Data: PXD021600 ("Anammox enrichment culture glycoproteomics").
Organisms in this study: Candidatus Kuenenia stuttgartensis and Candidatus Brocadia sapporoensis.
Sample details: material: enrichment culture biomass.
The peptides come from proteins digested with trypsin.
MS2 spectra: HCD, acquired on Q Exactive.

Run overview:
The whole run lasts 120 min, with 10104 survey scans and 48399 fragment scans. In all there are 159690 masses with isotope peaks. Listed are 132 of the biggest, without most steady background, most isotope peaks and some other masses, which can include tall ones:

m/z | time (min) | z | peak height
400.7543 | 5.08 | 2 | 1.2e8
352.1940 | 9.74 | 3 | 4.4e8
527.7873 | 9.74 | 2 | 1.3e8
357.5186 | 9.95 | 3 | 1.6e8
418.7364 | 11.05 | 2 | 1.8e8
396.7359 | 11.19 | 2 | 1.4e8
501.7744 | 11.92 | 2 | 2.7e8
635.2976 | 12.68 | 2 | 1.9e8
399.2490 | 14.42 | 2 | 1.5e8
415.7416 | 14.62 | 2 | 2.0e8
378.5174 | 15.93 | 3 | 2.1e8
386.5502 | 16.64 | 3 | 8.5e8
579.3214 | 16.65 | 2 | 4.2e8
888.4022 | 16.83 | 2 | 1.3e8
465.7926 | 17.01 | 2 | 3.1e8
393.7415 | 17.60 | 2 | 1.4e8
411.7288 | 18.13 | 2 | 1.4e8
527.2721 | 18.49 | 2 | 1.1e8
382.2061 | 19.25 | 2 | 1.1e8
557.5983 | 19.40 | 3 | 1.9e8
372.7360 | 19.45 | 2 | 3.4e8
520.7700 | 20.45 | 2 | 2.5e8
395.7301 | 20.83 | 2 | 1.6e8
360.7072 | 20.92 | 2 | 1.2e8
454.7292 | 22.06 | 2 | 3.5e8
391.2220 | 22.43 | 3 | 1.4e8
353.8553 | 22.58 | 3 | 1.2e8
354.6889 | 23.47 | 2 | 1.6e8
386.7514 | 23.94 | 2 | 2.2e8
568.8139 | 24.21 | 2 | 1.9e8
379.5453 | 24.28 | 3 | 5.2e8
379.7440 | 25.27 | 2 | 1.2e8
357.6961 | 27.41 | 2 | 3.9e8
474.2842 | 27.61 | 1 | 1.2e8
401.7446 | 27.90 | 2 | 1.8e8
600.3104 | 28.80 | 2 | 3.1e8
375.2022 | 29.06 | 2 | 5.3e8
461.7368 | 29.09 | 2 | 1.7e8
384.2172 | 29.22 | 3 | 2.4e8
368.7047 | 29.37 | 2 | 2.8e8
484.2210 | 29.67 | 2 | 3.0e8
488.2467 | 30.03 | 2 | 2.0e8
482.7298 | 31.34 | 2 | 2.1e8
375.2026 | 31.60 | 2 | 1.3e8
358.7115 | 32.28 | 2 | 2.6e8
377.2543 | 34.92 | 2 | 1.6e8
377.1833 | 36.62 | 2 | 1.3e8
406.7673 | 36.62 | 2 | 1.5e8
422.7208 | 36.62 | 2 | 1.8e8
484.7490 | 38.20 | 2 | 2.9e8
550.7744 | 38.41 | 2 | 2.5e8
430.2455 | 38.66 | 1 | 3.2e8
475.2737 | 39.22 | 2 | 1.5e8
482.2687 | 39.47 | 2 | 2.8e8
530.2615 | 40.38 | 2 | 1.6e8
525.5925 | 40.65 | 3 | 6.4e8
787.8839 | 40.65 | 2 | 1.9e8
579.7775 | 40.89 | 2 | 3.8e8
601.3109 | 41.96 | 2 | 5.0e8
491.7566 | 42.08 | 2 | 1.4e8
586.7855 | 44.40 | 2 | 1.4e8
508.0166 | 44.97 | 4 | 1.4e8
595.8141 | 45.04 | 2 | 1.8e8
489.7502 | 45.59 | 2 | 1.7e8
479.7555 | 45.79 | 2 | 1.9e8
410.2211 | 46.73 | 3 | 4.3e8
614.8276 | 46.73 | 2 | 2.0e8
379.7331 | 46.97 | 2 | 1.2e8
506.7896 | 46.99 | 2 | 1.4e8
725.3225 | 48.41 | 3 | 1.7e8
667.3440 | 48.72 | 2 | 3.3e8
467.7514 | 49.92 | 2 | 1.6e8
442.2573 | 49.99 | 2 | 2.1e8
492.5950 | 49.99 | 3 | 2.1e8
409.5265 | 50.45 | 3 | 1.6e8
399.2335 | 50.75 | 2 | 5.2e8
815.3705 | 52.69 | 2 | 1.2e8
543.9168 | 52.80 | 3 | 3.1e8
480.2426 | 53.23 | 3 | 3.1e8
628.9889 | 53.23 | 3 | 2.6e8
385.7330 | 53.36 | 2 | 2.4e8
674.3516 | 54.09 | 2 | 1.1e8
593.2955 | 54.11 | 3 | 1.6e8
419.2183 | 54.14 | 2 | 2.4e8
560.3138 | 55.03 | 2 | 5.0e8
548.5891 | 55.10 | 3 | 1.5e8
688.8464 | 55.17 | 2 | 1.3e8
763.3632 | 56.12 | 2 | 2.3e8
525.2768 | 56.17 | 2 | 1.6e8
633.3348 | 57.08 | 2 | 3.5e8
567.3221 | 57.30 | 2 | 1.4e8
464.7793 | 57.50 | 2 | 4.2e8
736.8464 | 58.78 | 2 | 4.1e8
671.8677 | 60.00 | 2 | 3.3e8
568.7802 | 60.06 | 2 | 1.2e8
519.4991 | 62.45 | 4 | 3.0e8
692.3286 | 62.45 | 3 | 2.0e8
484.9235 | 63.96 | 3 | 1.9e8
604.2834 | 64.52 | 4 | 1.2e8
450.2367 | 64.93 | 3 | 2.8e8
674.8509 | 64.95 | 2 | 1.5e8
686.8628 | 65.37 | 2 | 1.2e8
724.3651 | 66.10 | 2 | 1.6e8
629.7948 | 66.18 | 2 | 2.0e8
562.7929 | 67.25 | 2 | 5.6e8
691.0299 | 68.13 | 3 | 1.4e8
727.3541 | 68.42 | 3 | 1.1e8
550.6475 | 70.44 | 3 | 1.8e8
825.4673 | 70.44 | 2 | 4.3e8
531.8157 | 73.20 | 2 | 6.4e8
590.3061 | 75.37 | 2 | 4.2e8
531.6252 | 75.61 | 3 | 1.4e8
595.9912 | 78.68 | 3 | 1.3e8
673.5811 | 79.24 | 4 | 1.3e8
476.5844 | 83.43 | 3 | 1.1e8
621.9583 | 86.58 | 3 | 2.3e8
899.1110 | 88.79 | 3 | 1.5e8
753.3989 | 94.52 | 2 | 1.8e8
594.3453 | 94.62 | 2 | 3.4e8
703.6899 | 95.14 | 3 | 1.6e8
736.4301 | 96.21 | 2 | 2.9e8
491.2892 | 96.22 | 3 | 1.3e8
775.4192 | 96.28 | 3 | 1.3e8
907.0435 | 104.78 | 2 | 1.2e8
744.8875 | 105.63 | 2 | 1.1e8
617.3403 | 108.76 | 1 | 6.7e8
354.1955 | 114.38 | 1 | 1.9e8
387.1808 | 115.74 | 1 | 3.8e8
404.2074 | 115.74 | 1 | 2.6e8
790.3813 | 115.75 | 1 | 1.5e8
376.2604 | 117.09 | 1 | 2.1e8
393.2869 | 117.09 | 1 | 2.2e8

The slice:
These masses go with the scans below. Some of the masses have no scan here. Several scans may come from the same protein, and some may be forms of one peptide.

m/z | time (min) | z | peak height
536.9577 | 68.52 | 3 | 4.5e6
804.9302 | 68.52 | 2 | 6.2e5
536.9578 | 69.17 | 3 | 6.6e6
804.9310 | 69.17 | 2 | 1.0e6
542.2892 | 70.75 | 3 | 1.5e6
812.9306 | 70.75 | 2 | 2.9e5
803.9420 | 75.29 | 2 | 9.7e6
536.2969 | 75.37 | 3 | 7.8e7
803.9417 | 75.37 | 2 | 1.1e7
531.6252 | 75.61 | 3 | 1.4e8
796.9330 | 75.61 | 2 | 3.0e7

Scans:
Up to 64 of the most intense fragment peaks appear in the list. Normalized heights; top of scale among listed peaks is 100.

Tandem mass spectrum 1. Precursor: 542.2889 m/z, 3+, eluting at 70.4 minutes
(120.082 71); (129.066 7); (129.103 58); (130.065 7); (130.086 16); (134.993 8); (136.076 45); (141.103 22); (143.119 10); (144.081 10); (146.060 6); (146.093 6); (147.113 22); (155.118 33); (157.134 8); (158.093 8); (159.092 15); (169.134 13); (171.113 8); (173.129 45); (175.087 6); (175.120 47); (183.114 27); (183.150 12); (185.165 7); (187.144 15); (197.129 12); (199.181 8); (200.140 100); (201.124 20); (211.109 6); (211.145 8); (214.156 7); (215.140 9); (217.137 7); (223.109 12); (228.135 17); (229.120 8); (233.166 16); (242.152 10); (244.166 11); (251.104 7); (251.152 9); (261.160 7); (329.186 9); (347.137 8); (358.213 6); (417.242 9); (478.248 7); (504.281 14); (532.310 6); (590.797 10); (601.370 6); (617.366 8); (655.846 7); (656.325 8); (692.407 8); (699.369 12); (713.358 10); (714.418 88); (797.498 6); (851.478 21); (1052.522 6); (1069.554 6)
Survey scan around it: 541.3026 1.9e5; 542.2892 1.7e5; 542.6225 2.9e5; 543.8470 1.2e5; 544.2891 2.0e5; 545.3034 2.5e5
Possible peptides: {"NISIQW[+31.9898]HPLSLER": "strong, 90%"}
From: Nitrite oxidoreductase subunit C (nrxC, Q1PZD4, Kuenenia stuttgartiensis)
Explained peaks: 158.093 [y1-NH3+] | 159.092 [immonium W] | 175.120 [y1+] | 200.140 [a2+] | 211.109 [b2-NH3+] | 228.135 [b2+] | 329.186 [int. SIQ] | 504.281 [y4+] | 590.797 [y9-NH3++] | 617.366 [y5+] | 655.846 [y10++] | 699.369 [y11++] | 714.418 [y6+] | 851.478 [y7+] | 1052.522 [y8-NH3+] | 1069.554 [y8+]

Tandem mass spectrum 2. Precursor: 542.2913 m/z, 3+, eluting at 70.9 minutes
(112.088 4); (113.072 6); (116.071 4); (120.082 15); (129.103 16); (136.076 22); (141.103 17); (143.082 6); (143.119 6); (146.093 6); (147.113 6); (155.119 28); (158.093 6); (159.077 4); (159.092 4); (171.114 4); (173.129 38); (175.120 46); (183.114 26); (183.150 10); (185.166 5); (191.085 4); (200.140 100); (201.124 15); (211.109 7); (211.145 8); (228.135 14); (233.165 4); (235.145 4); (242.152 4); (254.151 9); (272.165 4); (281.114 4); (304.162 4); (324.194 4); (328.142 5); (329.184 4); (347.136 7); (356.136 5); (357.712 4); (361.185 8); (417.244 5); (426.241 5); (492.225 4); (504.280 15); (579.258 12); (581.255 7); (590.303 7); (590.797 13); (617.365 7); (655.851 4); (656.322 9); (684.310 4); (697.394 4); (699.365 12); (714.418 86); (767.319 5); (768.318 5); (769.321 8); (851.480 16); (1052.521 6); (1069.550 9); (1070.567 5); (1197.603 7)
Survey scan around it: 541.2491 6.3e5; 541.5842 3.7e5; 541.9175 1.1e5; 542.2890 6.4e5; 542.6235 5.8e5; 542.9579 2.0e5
Same precursor as scan 1 and at about the same time. The peaks in common include that scan's y1+, y4+, y5+, y6+, y7+, y8+, y10++ and y11++.
Possible peptides: {"NISIQW[+31.9898]HPLSLER": "strong, 90%"}
From: Nitrite oxidoreductase subunit C (nrxC, Q1PZD4, Kuenenia stuttgartiensis)
Explained peaks: 112.088 [immonium R-NH3] | 158.093 [y1-NH3+] | 159.092 [immonium W] | 173.129 [int. IS-CO] | 175.120 [y1+] | 183.114 [int. IS-H2O] | 183.150 [int. PL-CO] | 200.140 [a2+] | 201.124 [int. IS] | 211.109 [b2-NH3+] | 211.145 [int. PL] | 228.135 [b2+] | 242.152 [int. IQ] | 304.162 [y2+] | 328.142 [int. W[+31.9898]H-CO] | 329.184 [int. SIQ] | 347.136 [int. QW[+31.9898]] | 356.136 [int. W[+31.9898]H] | 357.712 [y6++] | 417.244 [y3+] | 426.241 [y7++] | 504.280 [y4+] | 590.303 [y9-H2O++] | 590.797 [y9-NH3++] | 617.365 [y5+] | 655.851 [y10++] | 697.394 [y6-NH3+] | 699.365 [y11++] | 714.418 [y6+] | 851.480 [y7+] | 1052.521 [y8-NH3+] | 1069.550 [y8+] | 1197.603 [y9+]

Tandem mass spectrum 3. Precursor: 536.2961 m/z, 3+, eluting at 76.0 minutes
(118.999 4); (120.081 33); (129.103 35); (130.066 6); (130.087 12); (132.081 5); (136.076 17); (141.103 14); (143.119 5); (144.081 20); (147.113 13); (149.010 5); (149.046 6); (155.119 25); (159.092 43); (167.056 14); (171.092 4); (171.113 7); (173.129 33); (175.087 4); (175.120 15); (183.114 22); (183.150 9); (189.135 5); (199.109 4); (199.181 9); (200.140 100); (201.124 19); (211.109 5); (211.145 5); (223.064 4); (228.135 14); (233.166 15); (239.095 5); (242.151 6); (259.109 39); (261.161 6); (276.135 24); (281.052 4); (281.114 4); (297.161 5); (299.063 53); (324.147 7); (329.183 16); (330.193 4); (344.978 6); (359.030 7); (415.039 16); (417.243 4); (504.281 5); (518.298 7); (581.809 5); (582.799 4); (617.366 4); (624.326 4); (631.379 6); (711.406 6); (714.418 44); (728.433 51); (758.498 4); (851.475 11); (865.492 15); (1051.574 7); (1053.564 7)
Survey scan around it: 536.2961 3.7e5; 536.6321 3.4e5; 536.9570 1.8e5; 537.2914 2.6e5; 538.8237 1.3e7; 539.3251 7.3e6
Relative to scan 1, the neutral mass is about 17.98 Da lighter. Shared peaks include that scan's b2+ and y1+. Moved by the same mass: scan 1's y8+ to 1051.574.
Possible peptides: {"NISIQWHPLSLE[+14.0157]R": "moderate, 65%", "NISIQWHPLSLER[+14.0157]": "very weak, 5%"}
The peaks do not settle the modification site.
From: Nitrite oxidoreductase subunit C (nrxC, Q1PZD4, Kuenenia stuttgartiensis), if the peptide is right
Explained peaks for the leading candidate: 159.092 [immonium W] | 175.120 [y1+] | 200.140 [a2+] | 211.109 [b2-NH3+] | 228.135 [b2+] | 297.161 [b3-H2O+] | 329.183 [int. SIQ] | 518.298 [y4+] | 581.809 [y9-NH3++] | 631.379 [y5+] | 711.406 [y6-NH3+] | 728.433 [y6+] | 865.492 [y7+] | 1051.574 [y8+]

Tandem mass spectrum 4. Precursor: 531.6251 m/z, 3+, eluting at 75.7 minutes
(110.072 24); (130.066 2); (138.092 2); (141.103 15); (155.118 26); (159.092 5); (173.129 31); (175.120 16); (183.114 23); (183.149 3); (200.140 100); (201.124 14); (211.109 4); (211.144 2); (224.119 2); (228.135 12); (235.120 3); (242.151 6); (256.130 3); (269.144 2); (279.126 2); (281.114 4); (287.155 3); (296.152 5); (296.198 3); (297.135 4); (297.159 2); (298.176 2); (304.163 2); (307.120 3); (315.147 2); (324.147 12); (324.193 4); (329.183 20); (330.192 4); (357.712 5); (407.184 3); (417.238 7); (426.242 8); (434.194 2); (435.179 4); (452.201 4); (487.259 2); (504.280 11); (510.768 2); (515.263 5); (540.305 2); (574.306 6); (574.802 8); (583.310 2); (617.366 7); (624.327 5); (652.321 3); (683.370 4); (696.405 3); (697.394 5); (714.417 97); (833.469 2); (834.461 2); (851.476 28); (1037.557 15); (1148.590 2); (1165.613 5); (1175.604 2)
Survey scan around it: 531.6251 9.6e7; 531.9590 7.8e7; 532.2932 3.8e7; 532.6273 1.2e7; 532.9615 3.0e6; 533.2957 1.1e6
Compared with scan 1, the neutral mass is about 31.99 Da lighter. The peaks in common include that scan's b2+, y1+, y4+, y5+, y6+ and y7+. Moved by the same mass, divided by the ion's charge: scan 1's y8+ to 1037.557, y11++ to 683.370.
Possible peptides: {"NISIQWHPLSLER": "very strong, 99%"}
From: Nitrite oxidoreductase subunit C (nrxC, Q1PZD4, Kuenenia stuttgartiensis)
Explained peaks: 110.072 [immonium H] | 159.092 [immonium W] | 173.129 [int. IS-CO] | 175.120 [y1+] | 183.114 [int. IS-H2O] | 183.149 [int. PL-CO] | 200.140 [a2+] | 201.124 [int. IS] | 211.109 [b2-NH3+] | 211.144 [int. PL] | 228.135 [b2+] | 235.120 [int. HP] | 242.151 [int. IQ] | 296.152 [int. WH-CO] | 297.159 [b3-H2O+] | 298.176 [int. PLS] | 304.163 [y2+] | 315.147 [int. QW] | 324.147 [int. WH] | 329.183 [int. SIQ] | 357.712 [y6++] | 426.242 [y7++] | 504.280 [y4+] | 510.768 [y8-NH3++] | 515.263 [int. SIQW] | 540.305 [int. PLSLE] | 574.306 [y9-H2O++] | 574.802 [y9-NH3++] | 583.310 [y9++] | 617.366 [y5+] | 683.370 [y11++] | 696.405 [y6-H2O+] | 697.394 [y6-NH3+] | 714.417 [y6+] | 833.469 [y7-H2O+] | 851.476 [y7+] | 1037.557 [y8+] | 1148.590 [y9-NH3+] | 1165.613 [y9+]

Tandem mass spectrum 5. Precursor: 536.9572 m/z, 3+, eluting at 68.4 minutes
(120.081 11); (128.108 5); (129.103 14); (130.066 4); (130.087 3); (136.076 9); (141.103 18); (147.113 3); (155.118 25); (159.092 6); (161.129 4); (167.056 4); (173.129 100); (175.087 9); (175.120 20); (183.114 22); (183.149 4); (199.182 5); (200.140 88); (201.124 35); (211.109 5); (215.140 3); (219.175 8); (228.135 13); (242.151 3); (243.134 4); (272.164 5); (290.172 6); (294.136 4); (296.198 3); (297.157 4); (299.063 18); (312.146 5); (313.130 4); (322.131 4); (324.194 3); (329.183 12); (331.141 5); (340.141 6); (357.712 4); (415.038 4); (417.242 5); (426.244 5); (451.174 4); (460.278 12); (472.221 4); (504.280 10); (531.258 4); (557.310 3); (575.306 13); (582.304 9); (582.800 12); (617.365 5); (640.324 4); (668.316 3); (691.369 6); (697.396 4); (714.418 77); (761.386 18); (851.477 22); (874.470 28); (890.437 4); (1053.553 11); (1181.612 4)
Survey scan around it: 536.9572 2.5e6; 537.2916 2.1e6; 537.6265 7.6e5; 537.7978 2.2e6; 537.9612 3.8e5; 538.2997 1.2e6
Relative to scan 4, this peptide measures about 16.00 Da heavier. Shared peaks include that scan's b2+, y1+, y4+, y5+, y6+, y6++, y7+ and y7++. Shifted by that mass, divided by the ion's charge: that scan's y8+ to 1053.553, y9+ to 1181.612, y11++ to 691.369.
Possible peptides: {"NISIQW[+15.9949]HPLSLER": "strong, 90%"}
From: Nitrite oxidoreductase subunit C (nrxC, Q1PZD4, Kuenenia stuttgartiensis)
Explained peaks: 159.092 [immonium W] | 175.120 [y1+] | 200.140 [a2+] | 211.109 [b2-NH3+] | 228.135 [b2+] | 297.157 [b3-H2O+] | 329.183 [int. SIQ] | 357.712 [y6++] | 426.244 [y7++] | 504.280 [y4+] | 531.258 [int. SIQW[+15.9949]] | 582.304 [y9-H2O++] | 582.800 [y9-NH3++] | 617.365 [y5+] | 691.369 [y11++] | 697.396 [y6-NH3+] | 714.418 [y6+] | 851.477 [y7+] | 1053.553 [y8+] | 1181.612 [y9+]

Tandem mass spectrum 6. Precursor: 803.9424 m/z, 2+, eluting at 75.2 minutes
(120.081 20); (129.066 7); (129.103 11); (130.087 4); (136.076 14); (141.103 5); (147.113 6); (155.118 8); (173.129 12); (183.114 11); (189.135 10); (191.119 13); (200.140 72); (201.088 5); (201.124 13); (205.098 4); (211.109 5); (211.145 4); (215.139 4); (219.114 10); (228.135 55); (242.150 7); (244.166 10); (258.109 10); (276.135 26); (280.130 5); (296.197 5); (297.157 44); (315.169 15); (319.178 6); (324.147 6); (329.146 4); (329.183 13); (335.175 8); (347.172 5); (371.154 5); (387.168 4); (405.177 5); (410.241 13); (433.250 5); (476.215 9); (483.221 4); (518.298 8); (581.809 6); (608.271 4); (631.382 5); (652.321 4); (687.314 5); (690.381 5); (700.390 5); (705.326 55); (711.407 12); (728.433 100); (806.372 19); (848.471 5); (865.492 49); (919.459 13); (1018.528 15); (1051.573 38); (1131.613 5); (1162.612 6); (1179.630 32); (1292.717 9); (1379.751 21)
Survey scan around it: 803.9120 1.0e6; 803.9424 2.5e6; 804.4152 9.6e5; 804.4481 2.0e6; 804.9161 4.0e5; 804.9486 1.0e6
Against scan 4, this peptide measures about 14.02 Da heavier. The peaks in common include that scan's b2+. Moved by the same mass: scan 4's y1+ to 189.135, y4+ to 518.298, y5+ to 631.382, y6+ to 728.433, y7+ to 865.492.
Possible peptides: {"NISIQWHPLSLER[+14.0157]": "moderate, 80%", "NISIQWHPLSLE[+14.0157]R": "very weak, 10%"}
The peaks do not settle the modification site.
From: Nitrite oxidoreductase subunit C (nrxC, Q1PZD4, Kuenenia stuttgartiensis)
Explained peaks for the leading candidate: 173.129 [int. IS-CO] | 183.114 [int. IS-H2O] | 189.135 [y1+] | 200.140 [a2+] | 201.124 [int. IS] | 211.109 [b2-NH3+] | 211.145 [int. PL] | 228.135 [b2+] | 242.150 [int. IQ] | 297.157 [b3-H2O+] | 315.169 [b3+] | 324.147 [int. WH] | 329.183 [int. SIQ] | 410.241 [b4-H2O+] | 433.250 [y7++] | 518.298 [y4+] | 581.809 [y9-NH3++] | 631.382 [y5+] | 690.381 [y11++] | 711.407 [y6-NH3+] | 728.433 [y6+] | 848.471 [y7-NH3+] | 865.492 [y7+] | 1051.573 [y8+] | 1162.612 [y9-NH3+] | 1179.630 [y9+] | 1292.717 [y10+] | 1379.751 [y11+]

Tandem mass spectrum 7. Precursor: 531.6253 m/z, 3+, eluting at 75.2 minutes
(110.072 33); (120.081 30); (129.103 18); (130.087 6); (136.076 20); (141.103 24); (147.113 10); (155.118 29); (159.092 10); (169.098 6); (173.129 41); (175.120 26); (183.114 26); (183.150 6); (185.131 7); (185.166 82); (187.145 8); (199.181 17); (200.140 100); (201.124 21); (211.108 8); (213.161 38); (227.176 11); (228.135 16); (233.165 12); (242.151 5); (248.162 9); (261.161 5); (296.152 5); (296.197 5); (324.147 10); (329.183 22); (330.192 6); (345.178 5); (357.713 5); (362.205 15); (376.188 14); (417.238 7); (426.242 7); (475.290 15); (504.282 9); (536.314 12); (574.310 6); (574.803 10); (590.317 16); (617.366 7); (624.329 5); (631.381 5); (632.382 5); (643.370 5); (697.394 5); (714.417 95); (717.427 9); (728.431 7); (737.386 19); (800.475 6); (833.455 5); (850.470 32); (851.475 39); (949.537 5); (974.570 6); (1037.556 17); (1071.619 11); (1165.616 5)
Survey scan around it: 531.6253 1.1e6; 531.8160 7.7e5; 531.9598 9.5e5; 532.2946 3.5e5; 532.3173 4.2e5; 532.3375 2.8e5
The same precursor as scan 4 and at about the same time. Shared peaks include scan 4's y4+, y5+, y6+, y6++, y7+, y7++, y8+ and y9+.
Possible peptides: {"NISIQWHPLSLER": "very strong, 99%"}
From: Nitrite oxidoreductase subunit C (nrxC, Q1PZD4, Kuenenia stuttgartiensis)
Explained peaks: 110.072 [immonium H] | 159.092 [immonium W] | 175.120 [y1+] | 200.140 [a2+] | 211.108 [b2-NH3+] | 228.135 [b2+] | 329.183 [int. SIQ] | 357.713 [y6++] | 426.242 [y7++] | 504.282 [y4+] | 574.310 [y9-H2O++] | 574.803 [y9-NH3++] | 617.366 [y5+] | 697.394 [y6-NH3+] | 714.417 [y6+] | 851.475 [y7+] | 1037.556 [y8+] | 1165.616 [y9+]
Likely interfering peptide: IVLFDLNTK/2 at m/z 531.82, with 147.113 [y1+] | 213.161 [b2+] | 248.162 [y2+] | 362.205 [y3+] | 475.290 [y4+] | 590.317 [y5+] | 737.386 [y6+] | 850.470 [y7+] | 949.537 [y8+]

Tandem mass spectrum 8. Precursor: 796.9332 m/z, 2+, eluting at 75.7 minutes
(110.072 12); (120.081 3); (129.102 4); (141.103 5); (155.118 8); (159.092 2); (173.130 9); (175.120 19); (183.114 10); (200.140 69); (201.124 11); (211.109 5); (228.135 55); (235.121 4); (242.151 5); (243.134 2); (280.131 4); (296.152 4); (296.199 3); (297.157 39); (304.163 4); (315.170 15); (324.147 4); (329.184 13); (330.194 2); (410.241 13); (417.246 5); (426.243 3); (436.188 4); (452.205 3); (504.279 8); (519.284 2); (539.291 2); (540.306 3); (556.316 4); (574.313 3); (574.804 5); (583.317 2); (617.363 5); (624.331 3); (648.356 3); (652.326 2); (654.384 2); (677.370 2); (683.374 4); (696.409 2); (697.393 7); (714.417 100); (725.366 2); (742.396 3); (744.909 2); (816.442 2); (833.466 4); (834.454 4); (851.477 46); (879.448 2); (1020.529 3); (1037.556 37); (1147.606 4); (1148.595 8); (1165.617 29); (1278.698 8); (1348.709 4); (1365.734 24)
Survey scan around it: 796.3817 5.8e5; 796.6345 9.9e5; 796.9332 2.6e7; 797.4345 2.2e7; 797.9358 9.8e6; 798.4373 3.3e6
The same neutral mass as scan 4, at another charge and at about the same time. Recurring here: scan 4's y5+, y6+, y7+, y7++, y8+, y9+, y9++ and y11++.
Possible peptides: {"NISIQWHPLSLER": "very strong, 99%"}
From: Nitrite oxidoreductase subunit C (nrxC, Q1PZD4, Kuenenia stuttgartiensis)
Explained peaks: 110.072 [immonium H] | 159.092 [immonium W] | 173.130 [int. IS-CO] | 175.120 [y1+] | 183.114 [int. IS-H2O] | 200.140 [a2+] | 201.124 [int. IS] | 211.109 [b2-NH3+] | 228.135 [b2+] | 235.121 [int. HP] | 242.151 [int. IQ] | 243.134 [int. LE] | 296.152 [int. WH-CO] | 297.157 [b3-H2O+] | 304.163 [y2+] | 315.170 [b3+] | 324.147 [int. WH] | 329.184 [int. SIQ] | 410.241 [b4-H2O+] | 417.246 [y3+] | 426.243 [y7++] | 452.205 [int. QWH] | 504.279 [y4+] | 519.284 [y8++] | 539.291 [b5-NH3+] | 540.306 [int. PLSLE] | 556.316 [b5+] | 574.313 [y9-H2O++] | 574.804 [y9-NH3++] | 583.317 [y9++] | 617.363 [y5+] | 683.374 [y11++] | 696.409 [y6-H2O+] | 697.393 [y6-NH3+] | 714.417 [y6+] | 725.366 [b6-NH3+] | 742.396 [b6+] | 833.466 [y7-H2O+] | 834.454 [y7-NH3+] | 851.477 [y7+] | 879.448 [b7+] | 1020.529 [y8-NH3+] | 1037.556 [y8+] | 1147.606 [y9-H2O+] | 1148.595 [y9-NH3+] | 1165.617 [y9+] | 1278.698 [y10+] | 1348.709 [y11-NH3+] | 1365.734 [y11+]

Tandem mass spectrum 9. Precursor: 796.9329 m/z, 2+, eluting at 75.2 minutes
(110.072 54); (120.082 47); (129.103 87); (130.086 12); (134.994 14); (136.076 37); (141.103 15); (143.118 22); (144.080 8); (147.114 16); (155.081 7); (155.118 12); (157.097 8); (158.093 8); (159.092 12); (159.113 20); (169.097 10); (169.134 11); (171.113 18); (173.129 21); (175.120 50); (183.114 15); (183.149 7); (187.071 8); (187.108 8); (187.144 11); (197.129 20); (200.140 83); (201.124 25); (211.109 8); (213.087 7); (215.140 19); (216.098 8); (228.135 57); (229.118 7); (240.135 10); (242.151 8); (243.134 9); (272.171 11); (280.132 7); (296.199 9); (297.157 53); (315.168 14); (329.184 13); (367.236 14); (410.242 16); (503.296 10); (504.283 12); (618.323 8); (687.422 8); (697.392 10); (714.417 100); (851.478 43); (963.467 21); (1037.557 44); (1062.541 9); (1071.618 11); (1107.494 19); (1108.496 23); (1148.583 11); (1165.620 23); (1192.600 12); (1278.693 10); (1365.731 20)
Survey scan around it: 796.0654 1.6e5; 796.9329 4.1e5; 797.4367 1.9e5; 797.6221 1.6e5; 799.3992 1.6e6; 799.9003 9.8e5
The same precursor as scan 8 and at about the same time. The peaks in common include that scan's y1+, y4+, y6+, y7+, y8+, y9+, y10+ and y11+.
Possible peptides: {"NISIQWHPLSLER": "very strong, 99%"}
From: Nitrite oxidoreductase subunit C (nrxC, Q1PZD4, Kuenenia stuttgartiensis)
Explained peaks: 110.072 [immonium H] | 158.093 [y1-NH3+] | 159.092 [immonium W] | 173.129 [int. IS-CO] | 175.120 [y1+] | 183.114 [int. IS-H2O] | 200.140 [a2+] | 201.124 [int. IS] | 211.109 [b2-NH3+] | 215.140 [int. LE-CO] | 228.135 [b2+] | 242.151 [int. IQ] | 243.134 [int. LE] | 297.157 [b3-H2O+] | 315.168 [b3+] | 329.184 [int. SIQ] | 410.242 [b4-H2O+] | 504.283 [y4+] | 697.392 [y6-NH3+] | 714.417 [y6+] | 851.478 [y7+] | 1037.557 [y8+] | 1148.583 [y9-NH3+] | 1165.620 [y9+] | 1278.693 [y10+] | 1365.731 [y11+]

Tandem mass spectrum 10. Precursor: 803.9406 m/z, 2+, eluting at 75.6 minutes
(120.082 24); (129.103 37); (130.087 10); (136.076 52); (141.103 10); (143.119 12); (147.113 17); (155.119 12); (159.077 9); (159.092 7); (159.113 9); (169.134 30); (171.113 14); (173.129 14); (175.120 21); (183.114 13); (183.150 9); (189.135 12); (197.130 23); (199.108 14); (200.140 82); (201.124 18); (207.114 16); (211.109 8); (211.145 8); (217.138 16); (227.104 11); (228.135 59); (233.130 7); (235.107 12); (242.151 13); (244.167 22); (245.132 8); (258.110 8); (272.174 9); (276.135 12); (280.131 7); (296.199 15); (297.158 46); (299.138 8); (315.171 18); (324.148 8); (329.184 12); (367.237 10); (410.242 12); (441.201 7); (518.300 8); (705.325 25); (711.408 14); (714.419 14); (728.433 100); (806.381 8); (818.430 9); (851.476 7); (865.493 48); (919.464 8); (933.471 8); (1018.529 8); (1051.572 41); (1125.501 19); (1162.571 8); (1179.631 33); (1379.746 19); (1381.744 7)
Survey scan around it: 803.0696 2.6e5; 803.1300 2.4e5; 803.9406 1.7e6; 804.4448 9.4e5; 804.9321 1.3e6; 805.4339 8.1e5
Relative to scan 7, this peptide measures about 14.01 Da heavier. Shared peaks include that scan's b2+ and y1+. Shifted by that mass: that scan's y4+ to 518.300, y6+ to 728.433, y7+ to 865.493, y8+ to 1051.572, y9+ to 1179.631.
Possible peptides: {"NISIQWHPLSLE[+14.0157]R": "moderate, 80%", "NISIQWHPLSLER[+14.0157]": "very weak, 10%"}
The peaks do not settle the modification site.
From: Nitrite oxidoreductase subunit C (nrxC, Q1PZD4, Kuenenia stuttgartiensis)
Explained peaks for the leading candidate: 159.092 [immonium W] | 173.129 [int. IS-CO] | 175.120 [y1+] | 183.114 [int. IS-H2O] | 183.150 [int. PL-CO] | 200.140 [a2+] | 201.124 [int. IS] | 211.109 [b2-NH3+] | 211.145 [int. PL] | 228.135 [b2+] | 242.151 [int. IQ] | 297.158 [b3-H2O+] | 315.171 [b3+] | 324.148 [int. WH] | 329.184 [int. SIQ] | 410.242 [b4-H2O+] | 518.300 [y4+] | 711.408 [y6-NH3+] | 728.433 [y6+] | 865.493 [y7+] | 1051.572 [y8+] | 1179.631 [y9+] | 1379.746 [y11+]

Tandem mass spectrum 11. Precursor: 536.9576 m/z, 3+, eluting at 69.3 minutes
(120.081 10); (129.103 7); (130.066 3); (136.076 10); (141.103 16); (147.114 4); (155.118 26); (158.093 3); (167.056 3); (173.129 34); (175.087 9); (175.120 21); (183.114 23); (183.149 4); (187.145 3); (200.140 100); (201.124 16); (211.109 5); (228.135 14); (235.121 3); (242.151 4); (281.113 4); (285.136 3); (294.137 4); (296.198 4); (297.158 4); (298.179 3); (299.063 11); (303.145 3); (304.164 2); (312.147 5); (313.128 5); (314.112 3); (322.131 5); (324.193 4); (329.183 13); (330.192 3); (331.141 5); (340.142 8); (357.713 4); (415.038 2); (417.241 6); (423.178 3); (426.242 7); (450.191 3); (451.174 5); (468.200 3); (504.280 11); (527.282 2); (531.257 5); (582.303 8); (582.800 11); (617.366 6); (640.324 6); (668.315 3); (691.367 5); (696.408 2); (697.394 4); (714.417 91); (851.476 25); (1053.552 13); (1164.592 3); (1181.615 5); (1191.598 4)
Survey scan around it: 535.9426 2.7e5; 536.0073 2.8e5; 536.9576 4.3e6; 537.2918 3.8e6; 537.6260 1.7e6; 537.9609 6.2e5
Same precursor as scan 5. Shared peaks include scan 5's y5+, y6+, y6++, y7+, y7++, y8+, y9+ and y11++.
Possible peptides: {"NISIQW[+15.9949]HPLSLER": "strong, 90%"}
From: Nitrite oxidoreductase subunit C (nrxC, Q1PZD4, Kuenenia stuttgartiensis)
Explained peaks: 158.093 [y1-NH3+] | 173.129 [int. IS-CO] | 175.120 [y1+] | 183.114 [int. IS-H2O] | 200.140 [a2+] | 201.124 [int. IS] | 211.109 [b2-NH3+] | 228.135 [b2+] | 235.121 [int. HP] | 242.151 [int. IQ] | 297.158 [b3-H2O+] | 298.179 [int. PLS] | 303.145 [int. QW[+15.9949]-CO] | 304.164 [y2+] | 312.147 [int. W[+15.9949]H-CO] | 329.183 [int. SIQ] | 331.141 [int. QW[+15.9949]] | 340.142 [int. W[+15.9949]H] | 357.713 [y6++] | 426.242 [y7++] | 468.200 [int. QW[+15.9949]H] | 504.280 [y4+] | 527.282 [y8++] | 531.257 [int. SIQW[+15.9949]] | 582.303 [y9-H2O++] | 582.800 [y9-NH3++] | 617.366 [y5+] | 691.367 [y11++] | 696.408 [y6-H2O+] | 697.394 [y6-NH3+] | 714.417 [y6+] | 851.476 [y7+] | 1053.552 [y8+] | 1164.592 [y9-NH3+] | 1181.615 [y9+]

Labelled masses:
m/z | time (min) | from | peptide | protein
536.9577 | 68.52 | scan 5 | NISIQW[+15.9949]HPLSLER | nrxC
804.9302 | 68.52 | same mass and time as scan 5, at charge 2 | NISIQW[+15.9949]HPLSLER | nrxC
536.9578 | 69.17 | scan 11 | NISIQW[+15.9949]HPLSLER | nrxC
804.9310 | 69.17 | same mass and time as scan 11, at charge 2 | NISIQW[+15.9949]HPLSLER | nrxC
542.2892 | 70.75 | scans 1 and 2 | NISIQW[+31.9898]HPLSLER | nrxC
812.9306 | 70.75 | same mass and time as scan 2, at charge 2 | NISIQW[+31.9898]HPLSLER | nrxC
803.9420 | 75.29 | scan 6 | NISIQWHPLSLER[+14.0157] (site uncertain) | nrxC
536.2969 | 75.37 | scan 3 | NISIQWHPLSLE[+14.0157]R (uncertain) | nrxC, if the peptide is right
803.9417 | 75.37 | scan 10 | NISIQWHPLSLE[+14.0157]R (site uncertain) | nrxC
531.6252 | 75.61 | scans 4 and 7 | NISIQWHPLSLER | nrxC
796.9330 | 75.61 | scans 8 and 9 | NISIQWHPLSLER | nrxC